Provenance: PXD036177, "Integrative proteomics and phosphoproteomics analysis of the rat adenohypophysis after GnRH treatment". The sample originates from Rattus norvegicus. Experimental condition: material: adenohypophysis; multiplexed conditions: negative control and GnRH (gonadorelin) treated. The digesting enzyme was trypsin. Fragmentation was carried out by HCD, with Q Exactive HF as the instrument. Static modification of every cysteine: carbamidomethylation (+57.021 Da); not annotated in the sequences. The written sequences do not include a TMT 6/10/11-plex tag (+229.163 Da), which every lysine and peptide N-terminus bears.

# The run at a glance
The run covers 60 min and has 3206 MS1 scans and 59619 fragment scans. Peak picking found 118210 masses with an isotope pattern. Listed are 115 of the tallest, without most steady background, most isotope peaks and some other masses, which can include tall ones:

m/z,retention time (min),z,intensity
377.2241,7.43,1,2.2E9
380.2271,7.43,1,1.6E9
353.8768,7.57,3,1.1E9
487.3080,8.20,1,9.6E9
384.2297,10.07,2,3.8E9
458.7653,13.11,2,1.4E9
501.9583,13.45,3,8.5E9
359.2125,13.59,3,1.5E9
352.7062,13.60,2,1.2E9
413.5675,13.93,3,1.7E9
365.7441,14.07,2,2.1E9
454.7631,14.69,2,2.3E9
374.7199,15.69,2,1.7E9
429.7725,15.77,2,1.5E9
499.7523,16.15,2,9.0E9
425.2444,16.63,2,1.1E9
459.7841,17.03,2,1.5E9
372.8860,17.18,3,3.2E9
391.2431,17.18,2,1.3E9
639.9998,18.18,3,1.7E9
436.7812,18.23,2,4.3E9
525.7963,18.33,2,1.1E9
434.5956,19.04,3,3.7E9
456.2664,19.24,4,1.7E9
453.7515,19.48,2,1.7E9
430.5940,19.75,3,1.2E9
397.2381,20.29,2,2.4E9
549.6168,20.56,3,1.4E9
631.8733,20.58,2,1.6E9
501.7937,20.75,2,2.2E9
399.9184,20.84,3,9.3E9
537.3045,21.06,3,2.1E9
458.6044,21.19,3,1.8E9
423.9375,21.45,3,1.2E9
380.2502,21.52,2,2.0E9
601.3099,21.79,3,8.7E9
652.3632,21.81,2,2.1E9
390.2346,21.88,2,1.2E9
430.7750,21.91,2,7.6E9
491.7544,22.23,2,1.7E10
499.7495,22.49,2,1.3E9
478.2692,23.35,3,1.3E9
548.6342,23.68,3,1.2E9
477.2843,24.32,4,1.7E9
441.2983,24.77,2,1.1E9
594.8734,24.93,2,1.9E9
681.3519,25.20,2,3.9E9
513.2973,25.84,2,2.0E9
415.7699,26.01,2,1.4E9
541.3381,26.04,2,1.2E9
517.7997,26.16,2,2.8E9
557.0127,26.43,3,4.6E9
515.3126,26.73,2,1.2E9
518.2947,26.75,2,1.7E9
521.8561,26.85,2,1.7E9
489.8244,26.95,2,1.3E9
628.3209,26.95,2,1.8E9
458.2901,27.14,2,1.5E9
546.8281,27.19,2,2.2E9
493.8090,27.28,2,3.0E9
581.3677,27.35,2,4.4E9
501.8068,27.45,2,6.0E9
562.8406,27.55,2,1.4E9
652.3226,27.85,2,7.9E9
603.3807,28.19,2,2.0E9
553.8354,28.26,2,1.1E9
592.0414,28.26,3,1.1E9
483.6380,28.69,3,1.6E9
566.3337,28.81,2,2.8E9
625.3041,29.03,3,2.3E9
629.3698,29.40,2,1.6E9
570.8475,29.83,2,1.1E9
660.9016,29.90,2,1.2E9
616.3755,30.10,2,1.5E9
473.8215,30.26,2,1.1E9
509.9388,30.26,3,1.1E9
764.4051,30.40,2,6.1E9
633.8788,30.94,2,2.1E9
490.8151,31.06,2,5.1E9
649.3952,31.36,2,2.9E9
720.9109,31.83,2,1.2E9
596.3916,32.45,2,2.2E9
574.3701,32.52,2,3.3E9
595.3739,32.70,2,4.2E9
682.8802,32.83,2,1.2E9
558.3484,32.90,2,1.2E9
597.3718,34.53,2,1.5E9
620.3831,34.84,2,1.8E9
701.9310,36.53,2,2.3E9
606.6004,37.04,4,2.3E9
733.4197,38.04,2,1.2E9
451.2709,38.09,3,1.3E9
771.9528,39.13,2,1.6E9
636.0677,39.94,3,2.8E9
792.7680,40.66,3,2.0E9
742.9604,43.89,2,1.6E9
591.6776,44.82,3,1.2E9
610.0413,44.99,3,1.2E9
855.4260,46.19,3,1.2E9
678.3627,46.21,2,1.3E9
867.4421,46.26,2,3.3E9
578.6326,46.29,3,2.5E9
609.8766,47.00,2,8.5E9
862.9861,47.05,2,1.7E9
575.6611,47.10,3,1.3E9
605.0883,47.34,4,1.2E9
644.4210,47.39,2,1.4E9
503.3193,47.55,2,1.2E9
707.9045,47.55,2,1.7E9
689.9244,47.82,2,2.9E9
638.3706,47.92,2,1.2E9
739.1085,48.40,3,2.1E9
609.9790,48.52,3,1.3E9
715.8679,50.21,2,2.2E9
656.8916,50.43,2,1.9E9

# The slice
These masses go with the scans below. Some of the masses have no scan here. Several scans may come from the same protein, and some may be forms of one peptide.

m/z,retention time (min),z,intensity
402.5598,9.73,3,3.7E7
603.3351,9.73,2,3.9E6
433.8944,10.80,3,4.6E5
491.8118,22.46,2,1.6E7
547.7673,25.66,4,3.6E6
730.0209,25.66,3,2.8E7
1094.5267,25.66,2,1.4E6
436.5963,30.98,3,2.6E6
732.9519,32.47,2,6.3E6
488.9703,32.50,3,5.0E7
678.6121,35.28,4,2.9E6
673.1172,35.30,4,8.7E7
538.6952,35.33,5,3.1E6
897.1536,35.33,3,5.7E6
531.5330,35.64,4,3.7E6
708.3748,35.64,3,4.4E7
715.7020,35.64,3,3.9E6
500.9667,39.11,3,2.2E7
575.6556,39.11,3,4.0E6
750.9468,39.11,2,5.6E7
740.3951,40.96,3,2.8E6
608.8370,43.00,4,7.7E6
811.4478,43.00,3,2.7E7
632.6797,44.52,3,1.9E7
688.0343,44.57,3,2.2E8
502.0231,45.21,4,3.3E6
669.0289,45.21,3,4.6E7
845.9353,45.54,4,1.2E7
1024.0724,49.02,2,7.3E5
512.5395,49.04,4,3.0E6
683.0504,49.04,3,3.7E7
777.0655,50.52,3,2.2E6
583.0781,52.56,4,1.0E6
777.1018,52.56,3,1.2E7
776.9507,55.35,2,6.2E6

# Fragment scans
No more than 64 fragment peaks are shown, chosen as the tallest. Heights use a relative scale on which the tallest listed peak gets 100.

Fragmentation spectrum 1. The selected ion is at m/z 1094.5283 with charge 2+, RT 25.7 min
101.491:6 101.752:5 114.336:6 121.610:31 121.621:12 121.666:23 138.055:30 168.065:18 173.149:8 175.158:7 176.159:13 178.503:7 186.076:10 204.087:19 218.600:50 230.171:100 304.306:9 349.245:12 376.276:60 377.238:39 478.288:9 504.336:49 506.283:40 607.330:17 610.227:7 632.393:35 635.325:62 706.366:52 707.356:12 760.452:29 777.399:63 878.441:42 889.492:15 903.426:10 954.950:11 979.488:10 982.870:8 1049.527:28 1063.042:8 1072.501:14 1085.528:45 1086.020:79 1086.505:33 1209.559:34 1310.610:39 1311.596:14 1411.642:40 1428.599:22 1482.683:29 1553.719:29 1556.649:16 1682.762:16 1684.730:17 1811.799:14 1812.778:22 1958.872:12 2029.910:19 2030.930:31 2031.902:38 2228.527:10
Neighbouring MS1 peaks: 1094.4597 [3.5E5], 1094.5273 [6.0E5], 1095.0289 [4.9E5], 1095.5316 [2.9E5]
Plausible peptides:
#1 FEEAATTCCEQQQK - secure
Source protein: Afamin (Afm, P36953)
Fragment annotation: 230.171 [tag ion]; 349.245 [a(1)]; 376.276 [y(1)]; 377.238 [b(1)]; 478.288 [a(2)]; 504.336 [y(2)]; 506.283 [b(2)]; 607.330 [a(3)]; 632.393 [y(3)]; 635.325 [b(3)]; 706.366 [b(4)]; 760.452 [y(4)]; 777.399 [b(5)]; 878.441 [b(6)]; 889.492 [y(5)]; 979.488 [b(7)]; 1049.527 [y(6)]; 1085.528 [prec-18^2+]; 1086.020 [prec-17^2+]; 1209.559 [y(7)]; 1310.610 [y(8)]; 1411.642 [y(9)]; 1428.599 [b(10)]; 1482.683 [y(10)]; 1553.719 [y(11)]; 1556.649 [b(11)]; 1682.762 [y(12)]; 1684.730 [b(12)]; 1811.799 [y(13)]; 1812.778 [b(13)]

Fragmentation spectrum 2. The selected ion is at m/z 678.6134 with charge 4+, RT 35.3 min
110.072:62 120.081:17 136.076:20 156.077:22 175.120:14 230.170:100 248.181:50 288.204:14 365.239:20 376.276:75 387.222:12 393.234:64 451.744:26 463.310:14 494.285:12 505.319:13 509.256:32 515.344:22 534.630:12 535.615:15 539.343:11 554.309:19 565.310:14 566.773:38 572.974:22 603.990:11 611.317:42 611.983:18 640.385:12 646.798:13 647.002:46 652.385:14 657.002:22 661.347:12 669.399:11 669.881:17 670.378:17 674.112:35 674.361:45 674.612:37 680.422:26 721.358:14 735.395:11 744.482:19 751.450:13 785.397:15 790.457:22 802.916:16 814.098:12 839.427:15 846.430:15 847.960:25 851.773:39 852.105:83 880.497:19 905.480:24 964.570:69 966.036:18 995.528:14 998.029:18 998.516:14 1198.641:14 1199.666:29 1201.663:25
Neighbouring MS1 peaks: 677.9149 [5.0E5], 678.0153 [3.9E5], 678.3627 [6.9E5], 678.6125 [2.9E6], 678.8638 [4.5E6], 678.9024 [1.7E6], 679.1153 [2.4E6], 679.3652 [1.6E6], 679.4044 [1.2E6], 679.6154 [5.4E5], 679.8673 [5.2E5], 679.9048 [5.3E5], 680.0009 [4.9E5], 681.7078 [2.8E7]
Plausible peptides:
#1 EFEKDKDDDEVFEK with a sodium ion in place of a proton (+21.982 Da) (unlocalised) - probable
Source protein: Eukaryotic translation initiation factor 4 gamma 1 (Eif4g1, D3ZU13)
Fragment annotation: 120.081 [imm F]; 230.170 [tag ion]; 376.276 [y(1)]; 451.744 [y(5)^2+]; 505.319 [y(2)]; 509.256 [y(6)^2+]; 535.615 [y(9)^3+]; 554.309 [b(5)^2+]; 566.773 [y(7)^2+]; 603.990 [b(9)^3+]; 652.385 [y(3)]; 674.112 [prec-18^4+]; 674.361 [prec-17^4+]; 674.612 [prec-17^4+ 13C]; 751.450 [y(4)]; 790.457 [b(7)^2+]; 802.916 [y(9)^2+]; 847.960 [b(8)^2+]; 905.480 [b(9)^2+]

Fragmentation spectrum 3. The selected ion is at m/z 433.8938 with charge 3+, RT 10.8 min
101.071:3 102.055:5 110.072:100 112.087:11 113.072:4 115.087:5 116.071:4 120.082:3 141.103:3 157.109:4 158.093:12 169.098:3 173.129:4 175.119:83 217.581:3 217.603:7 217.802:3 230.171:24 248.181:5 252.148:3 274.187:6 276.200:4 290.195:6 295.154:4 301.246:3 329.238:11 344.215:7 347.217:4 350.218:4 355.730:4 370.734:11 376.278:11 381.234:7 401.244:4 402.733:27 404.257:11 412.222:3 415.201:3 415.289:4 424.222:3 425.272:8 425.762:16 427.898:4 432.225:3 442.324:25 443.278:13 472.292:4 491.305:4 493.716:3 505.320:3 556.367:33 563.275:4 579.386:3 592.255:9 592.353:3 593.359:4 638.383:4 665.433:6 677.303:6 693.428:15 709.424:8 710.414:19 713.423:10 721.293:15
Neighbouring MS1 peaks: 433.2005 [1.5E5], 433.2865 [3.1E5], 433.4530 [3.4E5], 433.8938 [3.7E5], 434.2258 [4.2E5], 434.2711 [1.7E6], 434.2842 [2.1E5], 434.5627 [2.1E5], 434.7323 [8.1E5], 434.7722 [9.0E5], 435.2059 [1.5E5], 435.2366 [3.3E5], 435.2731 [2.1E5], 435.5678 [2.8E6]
Plausible peptides:
#1 VIHECQQ[Deamidated]R - favoured
#2 VIHECQ[Deamidated]QR - outside chance
Source protein: Cullin 2 (Cul2, D4A0H4)
Fragment annotation under the best match: 101.071 [imm Q]; 102.055 [imm E]; 110.072 [imm H]; 112.087 [imm R-17]; 157.109 [y(1)-18]; 158.093 [y(1)-17]; 175.119 [y(1)]; 230.171 [tag ion]; 290.195 [b(3)^2+]; 301.246 [a(1)]; 329.238 [b(1)]; 415.201 [y(3)-17]; 427.898 [prec-18^3+]; 432.225 [y(3)]; 442.324 [b(2)]; 563.275 [b(7)^2+]; 579.386 [b(3)]; 592.255 [y(4)]; 721.293 [y(5)]

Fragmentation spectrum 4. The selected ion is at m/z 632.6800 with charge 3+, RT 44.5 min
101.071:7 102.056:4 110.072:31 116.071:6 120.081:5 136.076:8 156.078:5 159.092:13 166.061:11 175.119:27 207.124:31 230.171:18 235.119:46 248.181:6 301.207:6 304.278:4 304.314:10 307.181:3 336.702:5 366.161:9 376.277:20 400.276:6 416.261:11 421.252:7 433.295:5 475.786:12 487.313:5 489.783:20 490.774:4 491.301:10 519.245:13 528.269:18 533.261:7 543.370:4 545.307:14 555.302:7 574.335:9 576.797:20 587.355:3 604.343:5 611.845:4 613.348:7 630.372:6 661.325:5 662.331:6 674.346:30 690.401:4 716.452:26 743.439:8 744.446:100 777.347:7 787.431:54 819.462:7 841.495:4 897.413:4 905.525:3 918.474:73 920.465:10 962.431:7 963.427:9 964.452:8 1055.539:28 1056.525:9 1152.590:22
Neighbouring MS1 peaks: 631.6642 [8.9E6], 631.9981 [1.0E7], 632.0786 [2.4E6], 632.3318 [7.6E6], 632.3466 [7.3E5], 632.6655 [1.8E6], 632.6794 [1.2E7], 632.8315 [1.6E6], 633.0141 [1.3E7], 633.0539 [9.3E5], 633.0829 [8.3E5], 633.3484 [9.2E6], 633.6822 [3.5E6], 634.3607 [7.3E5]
Plausible peptides:
#1 AVSSGLPHMIEELQR - secure
Source protein: Cullin 2 (Cul2, D4A0H4)
Fragment annotation: 101.071 [imm Q]; 102.056 [imm E]; 110.072 [imm H]; 175.119 [y(1)]; 207.124 [int PH-28]; 230.171 [tag ion]; 235.119 [int PH]; 301.207 [b(1)]; 366.161 [int PHM]; 400.276 [b(2)]; 416.261 [y(3)]; 487.313 [b(3)]; 489.783 [b(8)^2+]; 528.269 [y(8)^2+]; 545.307 [y(4)]; 555.302 [b(9)^2+]; 574.335 [b(4)]; 576.797 [y(9)^2+]; 611.845 [b(10)^2+]; 613.348 [b(5)-18]; 674.346 [y(5)]; 716.452 [a(6)]; 744.446 [b(6)]; 787.431 [y(6)]; 841.495 [b(7)]; 918.474 [y(7)]; 1055.539 [y(8)]; 1152.590 [y(9)]

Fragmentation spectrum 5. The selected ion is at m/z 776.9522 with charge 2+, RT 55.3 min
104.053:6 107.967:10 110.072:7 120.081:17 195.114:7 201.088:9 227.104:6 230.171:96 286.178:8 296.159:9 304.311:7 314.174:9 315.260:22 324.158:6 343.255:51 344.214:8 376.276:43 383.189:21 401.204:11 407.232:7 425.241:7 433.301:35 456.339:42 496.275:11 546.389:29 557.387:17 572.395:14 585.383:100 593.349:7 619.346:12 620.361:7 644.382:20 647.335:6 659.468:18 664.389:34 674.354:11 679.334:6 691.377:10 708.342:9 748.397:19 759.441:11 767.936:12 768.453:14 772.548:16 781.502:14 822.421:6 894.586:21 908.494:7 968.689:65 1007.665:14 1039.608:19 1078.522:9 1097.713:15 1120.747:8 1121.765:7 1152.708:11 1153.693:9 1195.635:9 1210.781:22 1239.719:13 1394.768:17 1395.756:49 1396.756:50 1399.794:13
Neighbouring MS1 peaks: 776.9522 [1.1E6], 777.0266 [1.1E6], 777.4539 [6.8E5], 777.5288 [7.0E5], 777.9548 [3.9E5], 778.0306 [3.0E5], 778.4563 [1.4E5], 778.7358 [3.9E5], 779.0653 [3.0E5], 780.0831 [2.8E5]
Plausible peptides: unidentified
Seems to contain ions of: LLEPVLLLGK/2 at m/z 777.03, with 376.276 [y(1)]; 433.301 [y(2)]; 456.339 [b(2)]; 585.383 [b(3)]; 659.468 [y(4)]; 772.548 [y(5)]; 781.502 [b(5)]; 894.586 [b(6)]; 1007.665 [b(7)]; 1097.713 [y(8)]; 1120.747 [b(8)]

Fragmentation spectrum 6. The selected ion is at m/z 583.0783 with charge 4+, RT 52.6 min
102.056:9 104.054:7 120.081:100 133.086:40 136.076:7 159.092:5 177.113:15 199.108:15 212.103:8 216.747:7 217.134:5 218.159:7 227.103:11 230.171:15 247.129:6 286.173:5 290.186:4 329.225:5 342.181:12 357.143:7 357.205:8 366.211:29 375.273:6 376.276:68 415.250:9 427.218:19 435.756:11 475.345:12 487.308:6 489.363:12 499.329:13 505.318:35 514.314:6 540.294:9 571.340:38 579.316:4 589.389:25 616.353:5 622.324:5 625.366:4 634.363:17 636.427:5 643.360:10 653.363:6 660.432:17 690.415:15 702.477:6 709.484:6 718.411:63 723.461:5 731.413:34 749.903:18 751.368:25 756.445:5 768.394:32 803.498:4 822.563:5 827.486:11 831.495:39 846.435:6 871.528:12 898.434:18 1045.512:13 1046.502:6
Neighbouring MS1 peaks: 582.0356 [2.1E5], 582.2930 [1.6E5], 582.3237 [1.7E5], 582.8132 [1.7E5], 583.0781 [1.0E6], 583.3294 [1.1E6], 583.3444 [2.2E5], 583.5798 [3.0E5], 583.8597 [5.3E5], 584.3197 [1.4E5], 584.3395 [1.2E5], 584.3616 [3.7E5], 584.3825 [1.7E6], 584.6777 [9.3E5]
Plausible peptides:
#1 ANVGFLPPFPTLDPEEK - secure
Source protein: Afamin (Afm, P36953)
Fragment annotation: 102.056 [imm E]; 120.081 [imm F]; 199.108 [int PT]; 227.103 [int PE]; 230.171 [tag ion]; 342.181 [int PPF]; 357.205 [y(4)-18^2+]; 366.211 [y(4)^2+]; 376.276 [y(1)]; 415.250 [b(2)]; 427.218 [int PTLD]; 487.308 [y(2)-18]; 505.318 [y(2)]; 514.314 [b(3)]; 571.340 [b(4)]; 579.316 [y(8)^2+]; 616.353 [y(3)-18]; 634.363 [y(3)]; 653.363 [int PPFPTL]; 690.415 [a(5)]; 718.411 [b(5)]; 731.413 [y(4)]; 749.903 [y(11)^2+]; 803.498 [a(6)]; 831.495 [b(6)]; 846.435 [y(5)]

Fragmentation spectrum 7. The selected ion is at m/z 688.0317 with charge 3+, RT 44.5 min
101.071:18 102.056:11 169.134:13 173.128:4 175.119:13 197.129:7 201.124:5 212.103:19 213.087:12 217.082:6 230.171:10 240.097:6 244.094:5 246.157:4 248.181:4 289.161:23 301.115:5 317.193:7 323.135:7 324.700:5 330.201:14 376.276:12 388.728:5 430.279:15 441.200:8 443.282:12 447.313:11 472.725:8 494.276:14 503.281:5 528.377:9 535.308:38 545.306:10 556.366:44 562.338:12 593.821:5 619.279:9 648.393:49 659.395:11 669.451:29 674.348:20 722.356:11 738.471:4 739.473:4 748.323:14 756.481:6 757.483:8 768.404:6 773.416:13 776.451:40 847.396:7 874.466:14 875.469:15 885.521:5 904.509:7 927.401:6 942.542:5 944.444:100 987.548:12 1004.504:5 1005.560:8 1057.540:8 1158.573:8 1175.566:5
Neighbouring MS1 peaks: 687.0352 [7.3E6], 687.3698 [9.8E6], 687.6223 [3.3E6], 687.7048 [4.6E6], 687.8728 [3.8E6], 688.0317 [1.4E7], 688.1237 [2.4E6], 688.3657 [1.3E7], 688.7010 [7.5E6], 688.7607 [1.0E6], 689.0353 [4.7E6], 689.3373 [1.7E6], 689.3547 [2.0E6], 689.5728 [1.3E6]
Plausible peptides:
#1 FSALQQTLPVENTDNR - secure
Source protein: Eukaryotic translation initiation factor 4 gamma 1 (Eif4g1, D3ZU13)
Fragment annotation: 101.071 [imm Q]; 102.056 [imm E]; 169.134 [int PV-28]; 175.119 [y(1)]; 197.129 [int PV]; 217.082 [int TD]; 230.171 [tag ion]; 244.094 [int EN]; 289.161 [y(2)]; 472.725 [y(8)^2+]; 535.308 [b(3)]; 619.279 [y(5)]; 648.393 [b(4)]; 748.323 [y(6)]; 776.451 [b(5)]; 847.396 [y(7)]; 904.509 [b(6)]; 944.444 [y(8)]; 987.548 [b(7)-18]; 1005.560 [b(7)]; 1158.573 [y(10)]
Further peaks fit a co-eluting peptide: GVGIISEGNETVEDIAAR/3 at m/z 687.04, with 246.157 [y(2)]; 317.193 [y(3)]; 430.279 [y(4)]; 443.282 [b(3)]; 545.306 [y(5)]; 556.366 [b(4)]; 669.451 [b(5)]; 674.348 [y(6)]; 756.481 [b(6)]; 773.416 [y(7)]; 874.466 [y(8)]; 885.521 [b(7)]; 942.542 [b(8)]

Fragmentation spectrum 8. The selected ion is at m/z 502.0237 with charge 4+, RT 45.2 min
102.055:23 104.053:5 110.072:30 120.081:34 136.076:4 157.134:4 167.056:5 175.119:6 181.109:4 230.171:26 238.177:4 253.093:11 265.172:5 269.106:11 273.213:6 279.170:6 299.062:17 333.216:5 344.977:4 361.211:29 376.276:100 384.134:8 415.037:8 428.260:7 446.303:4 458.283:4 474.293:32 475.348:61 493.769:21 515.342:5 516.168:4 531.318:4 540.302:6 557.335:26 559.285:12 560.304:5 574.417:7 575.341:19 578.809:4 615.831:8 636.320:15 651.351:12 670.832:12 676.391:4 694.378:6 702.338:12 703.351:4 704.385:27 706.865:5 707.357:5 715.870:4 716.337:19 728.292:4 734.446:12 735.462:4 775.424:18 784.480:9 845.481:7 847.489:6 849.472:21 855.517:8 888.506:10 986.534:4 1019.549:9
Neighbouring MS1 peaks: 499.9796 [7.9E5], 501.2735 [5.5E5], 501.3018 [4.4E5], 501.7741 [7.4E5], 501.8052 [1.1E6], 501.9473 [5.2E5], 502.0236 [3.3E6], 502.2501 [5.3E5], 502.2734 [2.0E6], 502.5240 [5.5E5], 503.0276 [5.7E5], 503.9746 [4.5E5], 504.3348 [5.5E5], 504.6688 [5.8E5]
Plausible peptides:
#1 MLTEAIMHDCVVK - secure
Source protein: Eukaryotic translation initiation factor 4 gamma 1 (Eif4g1, D3ZU13)
Fragment annotation: 102.055 [imm E]; 104.053 [imm M]; 110.072 [imm H]; 230.171 [tag ion]; 238.177 [y(2)^2+]; 253.093 [int HD]; 269.106 [int MH]; 333.216 [a(1)]; 361.211 [b(1)]; 376.276 [y(1)]; 384.134 [int MHD]; 446.303 [a(2)]; 474.293 [b(2)]; 475.348 [y(2)]; 493.769 [y(6)^2+]; 557.335 [b(3)-18]; 559.285 [y(7)^2+]; 574.417 [y(3)]; 575.341 [b(3)]; 578.809 [b(8)^2+]; 615.831 [y(8)^2+]; 636.320 [b(9)^2+]; 651.351 [y(9)^2+]; 676.391 [a(4)]; 704.385 [b(4)]; 706.865 [y(10)-18^2+]; 707.357 [y(10)-17^2+]; 715.870 [y(10)^2+]; 716.337 [b(10)^2+]; 734.446 [y(4)]; 775.424 [b(5)]; 849.472 [y(5)]; 888.506 [b(6)]; 986.534 [y(6)]; 1019.549 [b(7)]

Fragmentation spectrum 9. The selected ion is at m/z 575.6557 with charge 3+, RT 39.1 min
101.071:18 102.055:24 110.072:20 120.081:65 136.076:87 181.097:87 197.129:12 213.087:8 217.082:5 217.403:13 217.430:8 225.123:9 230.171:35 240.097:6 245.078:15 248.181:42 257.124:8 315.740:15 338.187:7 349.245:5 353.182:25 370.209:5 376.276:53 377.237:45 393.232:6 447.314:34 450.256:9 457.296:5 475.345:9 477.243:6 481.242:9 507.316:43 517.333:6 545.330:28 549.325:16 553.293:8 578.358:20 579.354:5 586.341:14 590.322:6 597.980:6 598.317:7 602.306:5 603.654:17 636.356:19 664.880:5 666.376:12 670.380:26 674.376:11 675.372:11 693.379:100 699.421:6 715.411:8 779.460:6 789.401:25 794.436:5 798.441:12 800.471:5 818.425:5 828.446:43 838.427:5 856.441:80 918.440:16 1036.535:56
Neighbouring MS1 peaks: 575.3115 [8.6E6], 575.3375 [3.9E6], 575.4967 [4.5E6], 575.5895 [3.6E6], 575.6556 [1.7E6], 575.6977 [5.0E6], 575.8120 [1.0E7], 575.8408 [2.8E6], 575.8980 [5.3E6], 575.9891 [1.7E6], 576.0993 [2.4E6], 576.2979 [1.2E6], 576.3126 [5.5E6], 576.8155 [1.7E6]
Plausible peptides:
#1 HN[Deamidated]ALIQEVISQSR - uncertain
Source protein: Cullin 2 (Cul2, D4A0H4), if the peptide is right
Fragment annotation: 101.071 [imm Q]; 102.055 [imm E]; 110.072 [imm H]; 230.171 [tag ion]; 477.243 [y(4)]; 553.293 [b(3)]; 590.322 [y(5)]; 666.376 [b(4)]; 779.460 [b(5)]; 818.425 [y(7)]

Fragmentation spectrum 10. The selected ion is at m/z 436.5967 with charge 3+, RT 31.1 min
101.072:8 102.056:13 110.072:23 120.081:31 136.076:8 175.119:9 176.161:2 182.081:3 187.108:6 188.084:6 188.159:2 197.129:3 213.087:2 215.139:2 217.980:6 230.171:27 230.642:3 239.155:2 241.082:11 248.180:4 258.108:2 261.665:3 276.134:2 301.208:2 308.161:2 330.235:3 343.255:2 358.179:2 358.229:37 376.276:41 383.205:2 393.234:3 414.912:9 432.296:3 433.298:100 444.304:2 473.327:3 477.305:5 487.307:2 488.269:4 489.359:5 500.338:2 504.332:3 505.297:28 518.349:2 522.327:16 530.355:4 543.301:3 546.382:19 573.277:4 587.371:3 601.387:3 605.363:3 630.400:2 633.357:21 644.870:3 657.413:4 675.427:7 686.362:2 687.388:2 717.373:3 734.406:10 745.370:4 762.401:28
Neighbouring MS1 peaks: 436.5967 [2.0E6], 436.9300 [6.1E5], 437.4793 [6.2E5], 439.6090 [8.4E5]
Plausible peptides:
#1 QFQELGK - secure
Source protein: Afamin (Afm, P36953)
Fragment annotation: 101.072 [imm Q]; 102.056 [imm E]; 120.081 [imm F]; 230.171 [tag ion]; 258.108 [int QE]; 276.134 [int FQ]; 330.235 [a(1)]; 358.229 [b(1)]; 376.276 [y(1)]; 433.298 [y(2)]; 477.305 [a(2)]; 488.269 [b(2)-17]; 505.297 [b(2)]; 546.382 [y(3)]; 605.363 [a(3)]; 633.357 [b(3)]; 657.413 [y(4)-18]; 675.427 [y(4)]; 734.406 [a(4)]; 745.370 [b(4)-17]; 762.401 [b(4)]

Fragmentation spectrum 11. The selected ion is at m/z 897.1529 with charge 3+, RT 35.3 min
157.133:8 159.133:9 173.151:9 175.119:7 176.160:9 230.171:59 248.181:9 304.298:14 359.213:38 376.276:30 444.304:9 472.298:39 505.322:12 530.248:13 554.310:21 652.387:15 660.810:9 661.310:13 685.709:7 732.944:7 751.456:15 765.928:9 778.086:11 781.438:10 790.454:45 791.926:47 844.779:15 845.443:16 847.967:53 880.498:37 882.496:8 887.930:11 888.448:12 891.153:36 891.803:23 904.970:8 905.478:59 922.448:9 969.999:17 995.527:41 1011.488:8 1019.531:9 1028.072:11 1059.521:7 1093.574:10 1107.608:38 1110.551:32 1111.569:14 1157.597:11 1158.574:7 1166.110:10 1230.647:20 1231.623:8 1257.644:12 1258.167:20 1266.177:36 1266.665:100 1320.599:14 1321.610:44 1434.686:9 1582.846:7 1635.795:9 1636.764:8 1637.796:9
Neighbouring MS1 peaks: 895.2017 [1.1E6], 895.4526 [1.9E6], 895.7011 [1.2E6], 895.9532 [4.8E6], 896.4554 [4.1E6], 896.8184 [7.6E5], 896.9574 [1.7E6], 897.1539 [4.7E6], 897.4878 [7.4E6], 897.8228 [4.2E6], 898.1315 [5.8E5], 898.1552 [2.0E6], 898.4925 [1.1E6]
Compared with scan 2, the neutral mass is about 21.99 Da lighter. Shared peaks include scan 2's b(5)^2+, b(7)^2+, b(8)^2+, b(9)^2+, y(1), y(2), y(3) and y(4). Shifted by that mass, divided by the ion's charge: that scan's y(9)^2+ to 791.926.
Plausible peptides:
#1 EFEKDKDDDEVFEK - secure
Source protein: Eukaryotic translation initiation factor 4 gamma 1 (Eif4g1, D3ZU13)
Fragment annotation: 230.171 [tag ion]; 359.213 [b(1)]; 376.276 [y(1)]; 505.322 [y(2)]; 554.310 [b(5)^2+]; 652.387 [y(3)]; 685.709 [y(11)^3+]; 732.944 [b(6)^2+]; 751.456 [y(4)]; 781.438 [b(7)-18^2+]; 790.454 [b(7)^2+]; 791.926 [y(9)^2+]; 847.967 [b(8)^2+]; 880.498 [y(5)]; 891.153 [prec-18^3+]; 905.478 [b(9)^2+]; 969.999 [b(10)^2+]; 995.527 [y(6)]; 1019.531 [b(11)^2+]; 1028.072 [y(11)^2+]; 1107.608 [b(5)]; 1110.551 [y(7)]; 1157.597 [b(13)^2+]; 1166.110 [y(13)^2+]; 1582.846 [y(9)]

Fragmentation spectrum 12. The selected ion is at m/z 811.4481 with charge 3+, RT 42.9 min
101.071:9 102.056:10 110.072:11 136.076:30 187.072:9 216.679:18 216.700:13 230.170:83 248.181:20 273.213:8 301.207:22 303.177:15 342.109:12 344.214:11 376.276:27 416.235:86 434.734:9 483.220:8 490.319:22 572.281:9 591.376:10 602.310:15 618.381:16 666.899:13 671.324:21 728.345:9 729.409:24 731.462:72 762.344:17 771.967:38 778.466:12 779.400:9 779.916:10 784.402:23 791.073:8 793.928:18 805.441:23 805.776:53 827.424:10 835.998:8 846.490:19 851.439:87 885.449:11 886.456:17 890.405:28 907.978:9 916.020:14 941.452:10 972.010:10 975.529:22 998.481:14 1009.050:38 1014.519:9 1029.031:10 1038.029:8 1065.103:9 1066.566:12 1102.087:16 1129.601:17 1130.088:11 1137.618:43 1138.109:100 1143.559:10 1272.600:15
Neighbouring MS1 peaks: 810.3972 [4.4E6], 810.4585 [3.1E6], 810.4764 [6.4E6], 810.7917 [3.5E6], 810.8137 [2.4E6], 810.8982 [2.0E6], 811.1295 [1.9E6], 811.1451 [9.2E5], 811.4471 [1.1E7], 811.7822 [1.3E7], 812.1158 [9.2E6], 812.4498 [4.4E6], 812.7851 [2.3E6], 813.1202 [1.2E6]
Plausible peptides:
#1 ADWCQPLKEDLQNK - secure
Source protein: Afamin (Afm, P36953)
Fragment annotation: 101.071 [imm Q]; 102.056 [imm E]; 230.170 [tag ion]; 273.213 [a(1)]; 301.207 [b(1)]; 376.276 [y(1)]; 416.235 [b(2)]; 490.319 [y(2)]; 602.310 [b(3)]; 618.381 [y(3)]; 666.899 [y(7)^2+]; 729.409 [b(8)^2+]; 731.462 [y(4)]; 762.344 [b(4)]; 771.967 [y(9)^2+]; 793.928 [b(9)^2+]; 805.441 [prec-18^3+]; 805.776 [prec-17^3+]; 835.998 [y(10)^2+]; 846.490 [y(5)]; 851.439 [b(10)^2+]; 890.405 [b(5)]; 907.978 [b(11)^2+]; 916.020 [y(11)^2+]; 972.010 [b(12)^2+]; 975.529 [y(6)]; 1009.050 [y(12)^2+]; 1029.031 [b(13)^2+]; 1066.566 [y(13)^2+]

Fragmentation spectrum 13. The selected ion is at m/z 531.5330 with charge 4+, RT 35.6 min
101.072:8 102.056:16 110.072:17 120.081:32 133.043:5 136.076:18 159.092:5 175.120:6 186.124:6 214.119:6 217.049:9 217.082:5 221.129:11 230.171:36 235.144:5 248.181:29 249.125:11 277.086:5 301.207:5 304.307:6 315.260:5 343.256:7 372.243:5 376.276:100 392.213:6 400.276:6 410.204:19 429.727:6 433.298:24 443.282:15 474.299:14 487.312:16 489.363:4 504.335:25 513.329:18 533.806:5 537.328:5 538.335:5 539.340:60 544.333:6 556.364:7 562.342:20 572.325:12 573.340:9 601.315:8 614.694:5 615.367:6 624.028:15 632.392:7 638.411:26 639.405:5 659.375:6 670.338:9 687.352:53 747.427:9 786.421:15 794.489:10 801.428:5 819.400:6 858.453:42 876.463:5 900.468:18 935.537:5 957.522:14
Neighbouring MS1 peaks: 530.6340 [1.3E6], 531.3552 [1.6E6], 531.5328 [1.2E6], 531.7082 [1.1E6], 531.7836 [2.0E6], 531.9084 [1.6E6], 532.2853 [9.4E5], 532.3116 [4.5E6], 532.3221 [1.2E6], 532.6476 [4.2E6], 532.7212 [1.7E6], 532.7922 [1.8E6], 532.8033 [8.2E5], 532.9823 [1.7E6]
Plausible peptides:
#1 AAAEDVNVTFEDQQK - secure
Source protein: Prefoldin subunit 4 (Pfdn4, M0R5N4)
Fragment annotation: 101.072 [imm Q]; 102.056 [imm E]; 120.081 [imm F]; 186.124 [int VN-28]; 214.119 [int VN]; 221.129 [int TF-28]; 230.171 [tag ion]; 249.125 [int TF]; 301.207 [b(1)]; 372.243 [b(2)]; 376.276 [y(1)]; 429.727 [y(5)-18^2+]; 443.282 [b(3)]; 487.312 [y(2)-17]; 504.335 [y(2)]; 544.333 [a(4)]; 572.325 [b(4)]; 615.367 [y(3)-17]; 632.392 [y(3)]; 687.352 [b(5)]; 747.427 [y(4)]; 786.421 [b(6)]; 858.453 [y(5)-18]; 876.463 [y(5)]; 900.468 [b(7)]

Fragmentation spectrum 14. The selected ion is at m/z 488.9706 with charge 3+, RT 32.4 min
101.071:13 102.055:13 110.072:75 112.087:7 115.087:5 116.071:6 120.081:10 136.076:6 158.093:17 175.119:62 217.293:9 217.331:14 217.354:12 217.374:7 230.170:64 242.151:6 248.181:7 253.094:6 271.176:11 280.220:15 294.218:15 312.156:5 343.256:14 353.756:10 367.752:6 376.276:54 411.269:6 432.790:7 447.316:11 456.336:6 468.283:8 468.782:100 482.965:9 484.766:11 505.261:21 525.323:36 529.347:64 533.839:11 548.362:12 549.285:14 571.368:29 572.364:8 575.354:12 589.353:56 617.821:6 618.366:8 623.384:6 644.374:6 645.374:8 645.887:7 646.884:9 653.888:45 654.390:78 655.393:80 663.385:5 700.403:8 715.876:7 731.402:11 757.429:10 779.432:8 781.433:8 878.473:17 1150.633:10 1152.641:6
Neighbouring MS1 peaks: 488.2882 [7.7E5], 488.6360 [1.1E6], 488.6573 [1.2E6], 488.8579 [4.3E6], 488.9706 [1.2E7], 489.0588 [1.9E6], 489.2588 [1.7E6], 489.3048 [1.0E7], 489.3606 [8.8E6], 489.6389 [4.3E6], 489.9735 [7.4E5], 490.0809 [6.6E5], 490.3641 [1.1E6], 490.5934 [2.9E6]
Plausible peptides:
#1 KFSDIQIR - secure
Source protein: C-1-tetrahydrofolate synthase, cytoplasmic (Mthfd1, P27653)
Fragment annotation: 101.071 [imm Q]; 112.087 [imm R-17]; 120.081 [imm F]; 158.093 [y(1)-17]; 175.119 [y(1)]; 230.170 [tag ion]; 271.176 [y(2)-17]; 294.218 [b(1)^2+]; 367.752 [b(2)^2+]; 411.269 [b(3)^2+]; 468.782 [b(4)^2+]; 482.965 [prec-18^3+]; 525.323 [b(5)^2+]; 529.347 [y(4)]; 589.353 [b(6)^2+]; 644.374 [y(5)]; 731.402 [y(6)]; 878.473 [y(7)]

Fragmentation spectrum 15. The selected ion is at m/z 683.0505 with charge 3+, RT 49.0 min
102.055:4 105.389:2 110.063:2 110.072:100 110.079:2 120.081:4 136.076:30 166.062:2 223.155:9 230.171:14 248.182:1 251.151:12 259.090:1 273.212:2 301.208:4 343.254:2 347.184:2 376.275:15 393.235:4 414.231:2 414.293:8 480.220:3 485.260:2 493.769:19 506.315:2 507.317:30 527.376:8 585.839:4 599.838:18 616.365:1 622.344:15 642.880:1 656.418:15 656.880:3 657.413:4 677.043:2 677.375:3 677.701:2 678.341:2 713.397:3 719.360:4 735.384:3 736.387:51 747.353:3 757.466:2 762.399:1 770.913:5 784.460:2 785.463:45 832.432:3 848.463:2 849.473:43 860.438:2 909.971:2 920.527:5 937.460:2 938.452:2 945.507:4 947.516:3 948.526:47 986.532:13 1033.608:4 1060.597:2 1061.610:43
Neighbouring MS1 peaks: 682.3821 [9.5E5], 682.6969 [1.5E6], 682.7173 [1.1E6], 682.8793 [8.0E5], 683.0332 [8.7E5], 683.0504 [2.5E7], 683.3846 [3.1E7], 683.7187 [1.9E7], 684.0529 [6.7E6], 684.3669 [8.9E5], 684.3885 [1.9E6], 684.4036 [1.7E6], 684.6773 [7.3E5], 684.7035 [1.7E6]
Plausible peptides:
#1 AIIEEYLHLNDMK - secure
Source protein: Eukaryotic translation initiation factor 4 gamma 1 (Eif4g1, D3ZU13)
Fragment annotation: 102.055 [imm E]; 110.072 [imm H]; 136.076 [imm Y]; 223.155 [int LH-28]; 230.171 [tag ion]; 251.151 [int LH]; 273.212 [a(1)]; 301.208 [b(1)]; 376.275 [y(1)]; 414.293 [b(2)]; 480.220 [int HLND]; 485.260 [y(6)-17^2+]; 493.769 [y(6)^2+]; 507.317 [y(2)]; 527.376 [b(3)]; 599.838 [b(8)^2+]; 622.344 [y(3)]; 656.418 [b(4)]; 677.043 [prec-18^3+]; 677.375 [prec-17^3+]; 713.397 [b(10)^2+]; 719.360 [y(4)-17]; 736.387 [y(4)]; 757.466 [a(5)]; 762.399 [b(11)-17^2+]; 770.913 [b(11)^2+]; 785.463 [b(5)]; 849.473 [y(5)]; 920.527 [a(6)]; 948.526 [b(6)]; 986.532 [y(6)]; 1033.608 [a(7)]; 1061.610 [b(7)]

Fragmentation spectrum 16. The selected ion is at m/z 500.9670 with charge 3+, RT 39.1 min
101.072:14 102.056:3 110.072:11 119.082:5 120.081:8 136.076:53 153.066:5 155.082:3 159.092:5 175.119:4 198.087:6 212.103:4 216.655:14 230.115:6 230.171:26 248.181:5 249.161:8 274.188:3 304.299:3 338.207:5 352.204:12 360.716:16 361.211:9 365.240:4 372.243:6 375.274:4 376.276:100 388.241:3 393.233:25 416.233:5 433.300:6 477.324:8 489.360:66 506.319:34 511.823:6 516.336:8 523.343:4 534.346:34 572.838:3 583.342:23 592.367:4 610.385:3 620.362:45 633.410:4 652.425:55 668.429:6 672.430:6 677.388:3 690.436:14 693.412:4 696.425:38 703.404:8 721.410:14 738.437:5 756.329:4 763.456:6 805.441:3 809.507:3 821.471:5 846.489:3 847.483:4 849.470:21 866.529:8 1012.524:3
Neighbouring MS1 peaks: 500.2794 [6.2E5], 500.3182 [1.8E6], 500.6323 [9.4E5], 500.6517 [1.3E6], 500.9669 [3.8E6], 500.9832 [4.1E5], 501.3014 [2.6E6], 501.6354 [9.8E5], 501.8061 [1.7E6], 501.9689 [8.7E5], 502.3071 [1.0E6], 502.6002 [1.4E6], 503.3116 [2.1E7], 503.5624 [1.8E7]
Plausible peptides:
#1 YLNTQYIK - secure
Source protein: Cullin 2 (Cul2, D4A0H4)
Fragment annotation: 101.072 [imm Q]; 136.076 [imm Y]; 212.103 [int TQ-18]; 230.115 [int TQ]; 230.171 [tag ion]; 365.240 [a(1)]; 376.276 [y(1)]; 393.233 [b(1)]; 489.360 [y(2)]; 506.319 [b(2)]; 592.367 [a(3)]; 620.362 [b(3)]; 652.425 [y(3)]; 693.412 [a(4)]; 703.404 [b(4)-18]; 721.410 [b(4)]; 763.456 [y(4)-17]; 821.471 [a(5)]; 849.470 [b(5)]; 1012.524 [b(6)]

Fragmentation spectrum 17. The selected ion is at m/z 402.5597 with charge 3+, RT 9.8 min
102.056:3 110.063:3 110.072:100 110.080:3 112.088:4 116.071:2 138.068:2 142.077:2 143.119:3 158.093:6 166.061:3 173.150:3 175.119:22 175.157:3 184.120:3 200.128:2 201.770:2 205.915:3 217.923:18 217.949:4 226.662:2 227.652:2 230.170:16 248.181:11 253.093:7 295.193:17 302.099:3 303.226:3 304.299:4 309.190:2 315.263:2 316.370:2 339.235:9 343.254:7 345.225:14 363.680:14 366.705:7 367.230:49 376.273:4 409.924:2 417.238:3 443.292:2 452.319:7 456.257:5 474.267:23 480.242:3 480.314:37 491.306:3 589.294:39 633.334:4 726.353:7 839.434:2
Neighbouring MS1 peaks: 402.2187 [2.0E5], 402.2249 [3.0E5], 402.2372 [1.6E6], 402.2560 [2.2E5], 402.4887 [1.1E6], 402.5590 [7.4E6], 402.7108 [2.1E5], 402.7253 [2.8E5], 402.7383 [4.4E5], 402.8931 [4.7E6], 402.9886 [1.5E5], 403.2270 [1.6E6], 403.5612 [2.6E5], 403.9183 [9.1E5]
Plausible peptides:
#1 HIHDEGLR - secure
Source protein: Cullin 2 (Cul2, D4A0H4)
Fragment annotation: 102.056 [imm E]; 110.072 [imm H]; 112.088 [imm R-17]; 158.093 [y(1)-17]; 175.119 [y(1)]; 184.120 [b(1)^2+]; 230.170 [tag ion]; 253.093 [int HD]; 302.099 [int DEG]; 309.190 [b(3)^2+]; 339.235 [a(1)]; 345.225 [y(3)]; 363.680 [y(6)^2+]; 366.705 [b(4)^2+]; 367.230 [b(1)]; 452.319 [a(2)]; 456.257 [y(4)-18]; 474.267 [y(4)]; 480.314 [b(2)]; 589.294 [y(5)]; 726.353 [y(6)]; 839.434 [y(7)]

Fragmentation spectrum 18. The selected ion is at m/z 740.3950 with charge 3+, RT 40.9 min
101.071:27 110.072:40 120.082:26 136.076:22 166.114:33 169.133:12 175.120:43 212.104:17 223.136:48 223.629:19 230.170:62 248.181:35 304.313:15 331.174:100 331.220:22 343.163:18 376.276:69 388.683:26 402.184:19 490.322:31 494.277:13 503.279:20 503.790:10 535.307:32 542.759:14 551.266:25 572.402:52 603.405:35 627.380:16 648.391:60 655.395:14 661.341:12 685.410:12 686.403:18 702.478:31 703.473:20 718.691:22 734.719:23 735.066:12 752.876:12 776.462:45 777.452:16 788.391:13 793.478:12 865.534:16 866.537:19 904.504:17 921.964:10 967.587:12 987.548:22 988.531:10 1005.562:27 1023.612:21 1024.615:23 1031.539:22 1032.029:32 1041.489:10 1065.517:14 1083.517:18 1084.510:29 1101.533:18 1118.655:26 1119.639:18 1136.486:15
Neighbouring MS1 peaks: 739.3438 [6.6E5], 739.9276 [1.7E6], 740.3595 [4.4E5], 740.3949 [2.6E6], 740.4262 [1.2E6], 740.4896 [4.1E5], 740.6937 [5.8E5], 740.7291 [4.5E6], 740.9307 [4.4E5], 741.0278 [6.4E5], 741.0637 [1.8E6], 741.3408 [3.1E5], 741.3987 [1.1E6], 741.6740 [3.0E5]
Against scan 7, this peptide measures about 157.09 Da heavier. The peaks in common include scan 7's b(3), b(4), b(5), b(6), b(7) and y(1). Shifted by that mass, divided by the ion's charge: scan 7's y(8) to 1101.533 (y(9) here), y(8)^2+ to 551.266 (y(9)^2+ here).
Plausible peptides:
#1 FSALQQTLPVEN[Deamidated]TDNRR - probable
Source protein: Eukaryotic translation initiation factor 4 gamma 1 (Eif4g1, D3ZU13)
Fragment annotation: 101.071 [imm Q]; 120.082 [imm F]; 166.114 [y(2)^2+]; 175.120 [y(1)]; 223.136 [y(3)^2+]; 230.170 [tag ion]; 331.174 [y(5)^2+]; 331.220 [y(2)]; 388.683 [y(6)^2+]; 535.307 [b(3)]; 542.759 [y(9)-17^2+]; 551.266 [y(9)^2+]; 648.391 [b(4)]; 661.341 [y(5)]; 734.719 [prec-17^3+]; 776.462 [b(5)]; 904.504 [b(6)]; 921.964 [y(16)^2+]; 987.548 [b(7)-18]; 988.531 [b(7)-17]; 1005.562 [b(7)]; 1083.517 [y(9)-18]; 1084.510 [y(9)-17]; 1101.533 [y(9)]; 1118.655 [b(8)]

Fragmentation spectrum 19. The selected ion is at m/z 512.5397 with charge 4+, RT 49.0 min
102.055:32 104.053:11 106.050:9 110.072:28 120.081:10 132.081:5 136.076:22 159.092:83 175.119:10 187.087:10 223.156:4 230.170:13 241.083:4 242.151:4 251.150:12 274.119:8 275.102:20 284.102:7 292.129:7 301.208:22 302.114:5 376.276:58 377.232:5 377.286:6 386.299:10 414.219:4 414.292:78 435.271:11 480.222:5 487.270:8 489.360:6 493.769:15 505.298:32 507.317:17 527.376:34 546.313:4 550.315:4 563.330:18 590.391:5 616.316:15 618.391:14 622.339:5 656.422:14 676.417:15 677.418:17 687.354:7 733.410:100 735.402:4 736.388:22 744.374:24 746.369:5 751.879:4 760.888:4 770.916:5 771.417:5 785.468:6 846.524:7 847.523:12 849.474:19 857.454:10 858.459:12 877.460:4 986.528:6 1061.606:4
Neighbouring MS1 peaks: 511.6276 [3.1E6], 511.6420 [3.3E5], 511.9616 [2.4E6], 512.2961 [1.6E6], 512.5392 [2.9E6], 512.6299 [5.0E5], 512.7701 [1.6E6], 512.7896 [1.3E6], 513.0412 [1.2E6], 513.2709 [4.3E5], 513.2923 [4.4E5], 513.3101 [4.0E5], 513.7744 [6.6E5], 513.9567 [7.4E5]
The same neutral mass as scan 15, in a different charge state and at about the same time. Recurring here: that scan's b(11)^2+, y(1), y(2), y(3), y(4), y(5), y(6) and y(6)^2+.
Plausible peptides:
#1 AIIEEYLHLNDMK - secure
Source protein: Eukaryotic translation initiation factor 4 gamma 1 (Eif4g1, D3ZU13)
Fragment annotation: 102.055 [imm E]; 104.053 [imm M]; 110.072 [imm H]; 136.076 [imm Y]; 223.156 [int LH-28]; 230.170 [tag ion]; 251.150 [int LH]; 301.208 [b(1)]; 376.276 [y(1)]; 386.299 [a(2)]; 414.292 [b(2)]; 480.222 [int HLND]; 493.769 [y(6)^2+]; 507.317 [y(2)]; 527.376 [b(3)]; 550.315 [y(7)^2+]; 622.339 [y(3)]; 656.422 [b(4)]; 687.354 [y(9)-18^2+]; 736.388 [y(4)]; 751.879 [y(10)-18^2+]; 760.888 [y(10)^2+]; 770.916 [b(11)^2+]; 771.417 [b(11)^2+ 13C]; 785.468 [b(5)]; 849.474 [y(5)]; 986.528 [y(6)]; 1061.606 [b(7)]
Further peaks fit a co-eluting peptide: EQEAGLLQFLR/3 at m/z 511.63, with 175.119 [y(1)]; 435.271 [y(3)]; 487.270 [b(2)]; 563.330 [y(4)]; 616.316 [b(3)]; 676.417 [y(5)]; 744.374 [b(5)]; 846.524 [y(7)]; 857.454 [b(6)]

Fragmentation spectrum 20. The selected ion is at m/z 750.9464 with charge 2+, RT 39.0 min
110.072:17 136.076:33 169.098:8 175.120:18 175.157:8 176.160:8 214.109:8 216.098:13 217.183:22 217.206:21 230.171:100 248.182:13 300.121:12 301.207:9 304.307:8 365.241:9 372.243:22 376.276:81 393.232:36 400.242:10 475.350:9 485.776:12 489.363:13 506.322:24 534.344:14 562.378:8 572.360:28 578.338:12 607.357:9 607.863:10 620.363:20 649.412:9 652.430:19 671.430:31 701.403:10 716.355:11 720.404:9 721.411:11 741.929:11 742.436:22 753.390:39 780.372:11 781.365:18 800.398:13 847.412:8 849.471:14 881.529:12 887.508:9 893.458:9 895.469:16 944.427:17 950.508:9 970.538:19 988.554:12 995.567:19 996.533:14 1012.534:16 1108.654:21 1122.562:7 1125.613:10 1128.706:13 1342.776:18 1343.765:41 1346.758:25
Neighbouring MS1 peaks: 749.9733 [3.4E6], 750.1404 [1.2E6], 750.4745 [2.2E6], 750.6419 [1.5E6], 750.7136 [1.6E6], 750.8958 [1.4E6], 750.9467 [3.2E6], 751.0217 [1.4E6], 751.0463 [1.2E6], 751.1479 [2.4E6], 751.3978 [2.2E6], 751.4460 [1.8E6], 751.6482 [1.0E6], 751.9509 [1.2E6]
Same neutral mass as scan 16, in a different charge state and at about the same time. The peaks in common include scan 16's b(2), b(3), b(4), b(5), b(6), y(1), y(2) and y(3).
Plausible peptides:
#1 YLNTQYIK - secure
Source protein: Cullin 2 (Cul2, D4A0H4)
Fragment annotation: 136.076 [imm Y]; 230.171 [tag ion]; 365.241 [a(1)]; 376.276 [y(1)]; 393.232 [b(1)]; 489.363 [y(2)]; 506.322 [b(2)]; 620.363 [b(3)]; 652.430 [y(3)]; 721.411 [b(4)]; 741.929 [prec-18^2+]; 742.436 [prec-17^2+]; 849.471 [b(5)]; 881.529 [y(5)]; 995.567 [y(6)]; 1012.534 [b(6)]; 1108.654 [y(7)]; 1125.613 [b(7)]

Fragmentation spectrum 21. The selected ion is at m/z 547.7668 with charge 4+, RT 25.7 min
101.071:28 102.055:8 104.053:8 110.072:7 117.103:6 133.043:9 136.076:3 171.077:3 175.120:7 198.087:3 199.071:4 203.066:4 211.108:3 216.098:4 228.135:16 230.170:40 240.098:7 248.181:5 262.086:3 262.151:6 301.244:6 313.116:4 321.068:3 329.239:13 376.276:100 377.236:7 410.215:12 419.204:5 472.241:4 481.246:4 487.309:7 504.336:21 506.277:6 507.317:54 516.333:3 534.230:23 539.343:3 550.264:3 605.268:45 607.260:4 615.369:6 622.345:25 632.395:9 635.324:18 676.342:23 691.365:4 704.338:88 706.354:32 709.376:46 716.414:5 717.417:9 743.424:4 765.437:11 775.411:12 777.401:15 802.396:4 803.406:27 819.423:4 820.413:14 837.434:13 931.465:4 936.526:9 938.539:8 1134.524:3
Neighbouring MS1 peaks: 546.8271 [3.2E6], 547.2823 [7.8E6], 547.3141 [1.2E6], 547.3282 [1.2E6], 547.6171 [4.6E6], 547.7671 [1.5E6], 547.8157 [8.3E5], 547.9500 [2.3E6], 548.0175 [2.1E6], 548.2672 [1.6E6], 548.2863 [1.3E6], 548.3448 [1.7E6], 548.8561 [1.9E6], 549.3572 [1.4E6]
Same neutral mass as scan 1, in a different charge state and at about the same time. The peaks in common include scan 1's b(1), b(2), b(3), b(4), b(5), y(1), y(2) and y(3).
Plausible peptides:
#1 FEEAATTCCEQQQK - secure
Source protein: Afamin (Afm, P36953)
Fragment annotation: 101.071 [imm Q]; 102.055 [imm E]; 133.043 [imm C(cam)]; 230.170 [tag ion]; 376.276 [y(1)]; 377.236 [b(1)]; 487.309 [y(2)-17]; 504.336 [y(2)]; 506.277 [b(2)]; 615.369 [y(3)-17]; 632.395 [y(3)]; 635.324 [b(3)]; 706.354 [b(4)]; 743.424 [y(4)-17]; 777.401 [b(5)]

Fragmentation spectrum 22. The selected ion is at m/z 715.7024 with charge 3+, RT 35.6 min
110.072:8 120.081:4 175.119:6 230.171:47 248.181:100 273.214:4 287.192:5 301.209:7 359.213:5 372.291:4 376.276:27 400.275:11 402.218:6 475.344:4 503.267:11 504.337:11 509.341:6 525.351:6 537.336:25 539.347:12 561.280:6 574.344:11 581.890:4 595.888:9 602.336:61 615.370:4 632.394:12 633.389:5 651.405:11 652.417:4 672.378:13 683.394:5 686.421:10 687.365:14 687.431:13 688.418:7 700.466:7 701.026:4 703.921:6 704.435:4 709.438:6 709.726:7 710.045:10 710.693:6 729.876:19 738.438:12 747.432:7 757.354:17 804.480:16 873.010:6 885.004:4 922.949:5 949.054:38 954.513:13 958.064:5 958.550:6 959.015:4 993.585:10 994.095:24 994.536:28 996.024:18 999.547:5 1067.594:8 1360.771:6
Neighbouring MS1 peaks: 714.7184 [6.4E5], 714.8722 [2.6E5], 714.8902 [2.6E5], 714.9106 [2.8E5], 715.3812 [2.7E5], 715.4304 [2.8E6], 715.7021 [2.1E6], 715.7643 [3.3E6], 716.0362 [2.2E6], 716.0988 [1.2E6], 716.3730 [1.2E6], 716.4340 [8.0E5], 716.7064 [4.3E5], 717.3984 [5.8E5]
Plausible peptides:
#1 AAAEDVNVTFEDQQK + a sodium ion in place of a proton (+21.982 Da) (site open) - uncertain
Source protein: Prefoldin subunit 4 (Pfdn4, M0R5N4), if the peptide is right
Fragment annotation: 120.081 [imm F]; 230.171 [tag ion]; 273.214 [a(1)]; 301.209 [b(1)]; 376.276 [y(1)]; 504.337 [y(2)]; 615.370 [y(3)-17]; 632.394 [y(3)]; 687.365 [b(5)]; 729.876 [y(10)^2+]; 747.432 [y(4)]; 922.949 [y(14)^2+]; 999.547 [b(8)]

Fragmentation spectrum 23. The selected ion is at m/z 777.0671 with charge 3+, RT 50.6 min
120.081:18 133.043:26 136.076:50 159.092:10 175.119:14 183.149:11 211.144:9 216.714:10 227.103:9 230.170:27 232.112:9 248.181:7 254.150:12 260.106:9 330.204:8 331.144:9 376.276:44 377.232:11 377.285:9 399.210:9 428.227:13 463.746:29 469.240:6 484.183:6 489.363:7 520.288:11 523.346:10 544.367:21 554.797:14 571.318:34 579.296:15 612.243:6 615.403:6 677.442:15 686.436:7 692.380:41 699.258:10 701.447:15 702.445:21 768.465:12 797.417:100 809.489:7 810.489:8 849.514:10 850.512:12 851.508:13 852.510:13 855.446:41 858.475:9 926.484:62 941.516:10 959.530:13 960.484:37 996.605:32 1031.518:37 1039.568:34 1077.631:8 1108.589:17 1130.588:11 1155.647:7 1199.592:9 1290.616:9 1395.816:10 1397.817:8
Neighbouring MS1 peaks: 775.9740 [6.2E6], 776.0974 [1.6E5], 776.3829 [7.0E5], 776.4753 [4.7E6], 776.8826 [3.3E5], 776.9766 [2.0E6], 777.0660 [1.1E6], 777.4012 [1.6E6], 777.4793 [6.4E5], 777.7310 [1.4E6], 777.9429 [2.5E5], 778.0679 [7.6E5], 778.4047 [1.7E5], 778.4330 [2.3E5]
Plausible peptides:
#1 FSDIYALCVAYPEPLGER - secure
Source protein: Cullin 2 (Cul2, D4A0H4)
Fragment annotation: 120.081 [imm F]; 133.043 [imm C(cam)]; 136.076 [imm Y]; 175.119 [y(1)]; 183.149 [int PL-28]; 211.144 [int PL]; 227.103 [int PE]; 230.170 [tag ion]; 232.112 [int CV-28]; 260.106 [int CV]; 331.144 [int CVA]; 377.232 [b(1)]; 399.210 [y(7)^2+]; 571.318 [y(5)]; 579.296 [b(3)]; 692.380 [b(4)]; 797.417 [y(7)]; 855.446 [b(5)]; 926.484 [b(6)]; 960.484 [y(8)]; 1031.518 [y(9)]; 1039.568 [b(7)]; 1130.588 [y(10)]; 1199.592 [b(8)]; 1290.616 [y(11)]

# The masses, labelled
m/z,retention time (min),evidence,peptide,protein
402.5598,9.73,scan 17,HIHDEGLR,Cul2
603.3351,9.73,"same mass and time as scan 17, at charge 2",HIHDEGLR,Cul2
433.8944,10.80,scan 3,VIHECQQ[Deamidated]R (site uncertain),Cul2
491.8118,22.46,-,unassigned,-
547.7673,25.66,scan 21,FEEAATTCCEQQQK,Afm
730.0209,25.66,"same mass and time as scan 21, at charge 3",FEEAATTCCEQQQK,Afm
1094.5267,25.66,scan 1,FEEAATTCCEQQQK,Afm
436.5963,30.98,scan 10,QFQELGK,Afm
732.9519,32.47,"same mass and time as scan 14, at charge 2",KFSDIQIR,Mthfd1
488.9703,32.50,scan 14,KFSDIQIR,Mthfd1
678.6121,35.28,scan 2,"EFEKDKDDDEVFEK plus a sodium ion in place of a proton (+21.982 Da), site not determined",Eif4g1
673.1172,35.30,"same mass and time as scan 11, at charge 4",EFEKDKDDDEVFEK,Eif4g1
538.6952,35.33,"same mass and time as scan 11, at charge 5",EFEKDKDDDEVFEK,Eif4g1
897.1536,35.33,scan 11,EFEKDKDDDEVFEK,Eif4g1
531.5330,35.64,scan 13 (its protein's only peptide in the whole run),AAAEDVNVTFEDQQK,Pfdn4 (rests on one peptide)
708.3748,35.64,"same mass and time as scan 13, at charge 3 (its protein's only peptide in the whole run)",AAAEDVNVTFEDQQK,Pfdn4 (rests on one peptide)
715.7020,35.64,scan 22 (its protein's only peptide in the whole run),AAAEDVNVTFEDQQK + a sodium ion in place of a proton (+21.982 Da) (site open) (only a guess),"Pfdn4, if the peptide is right (rests on one peptide)"
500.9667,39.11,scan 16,YLNTQYIK,Cul2
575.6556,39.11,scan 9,HN[Deamidated]ALIQEVISQSR (only a guess),"Cul2, if the peptide is right"
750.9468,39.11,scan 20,YLNTQYIK,Cul2
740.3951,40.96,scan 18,FSALQQTLPVEN[Deamidated]TDNRR,Eif4g1
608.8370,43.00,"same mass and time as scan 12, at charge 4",ADWCQPLKEDLQNK,Afm
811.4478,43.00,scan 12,ADWCQPLKEDLQNK,Afm
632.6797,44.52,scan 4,AVSSGLPHMIEELQR,Cul2
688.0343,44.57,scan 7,FSALQQTLPVENTDNR,Eif4g1
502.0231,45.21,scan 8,MLTEAIMHDCVVK,Eif4g1
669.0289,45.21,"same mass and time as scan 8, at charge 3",MLTEAIMHDCVVK,Eif4g1
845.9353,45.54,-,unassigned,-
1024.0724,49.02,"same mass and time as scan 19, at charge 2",AIIEEYLHLNDMK,Eif4g1
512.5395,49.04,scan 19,AIIEEYLHLNDMK,Eif4g1
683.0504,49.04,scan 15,AIIEEYLHLNDMK,Eif4g1
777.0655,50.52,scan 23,FSDIYALCVAYPEPLGER,Cul2
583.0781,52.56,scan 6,ANVGFLPPFPTLDPEEK,Afm
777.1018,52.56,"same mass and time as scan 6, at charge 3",ANVGFLPPFPTLDPEEK,Afm
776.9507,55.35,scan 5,unassigned,-

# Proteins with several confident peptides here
- Scans 1, 6, 10, 12 and 21: 4 peptides of Afamin (Afm, P36953). These scans cover residues 131-147, 185-198, 418-424 and 533-546 of its 608 residues.
- Scans 2, 7, 8, 11, 15, 18 and 19: 5 peptides of Eukaryotic translation initiation factor 4 gamma 1 (Eif4g1, D3ZU13). These scans cover residues 853-866, 913-925, 1124-1140 and 1247-1259 of its 1599 residues.
- Scans 3, 4, 16, 17, 20 and 23: 5 peptides of Cullin 2 (Cul2, D4A0H4). These scans cover residues 39-56, 107-114, 262-269 and 303-325 of its 745 residues. Scan 9 may belong here too.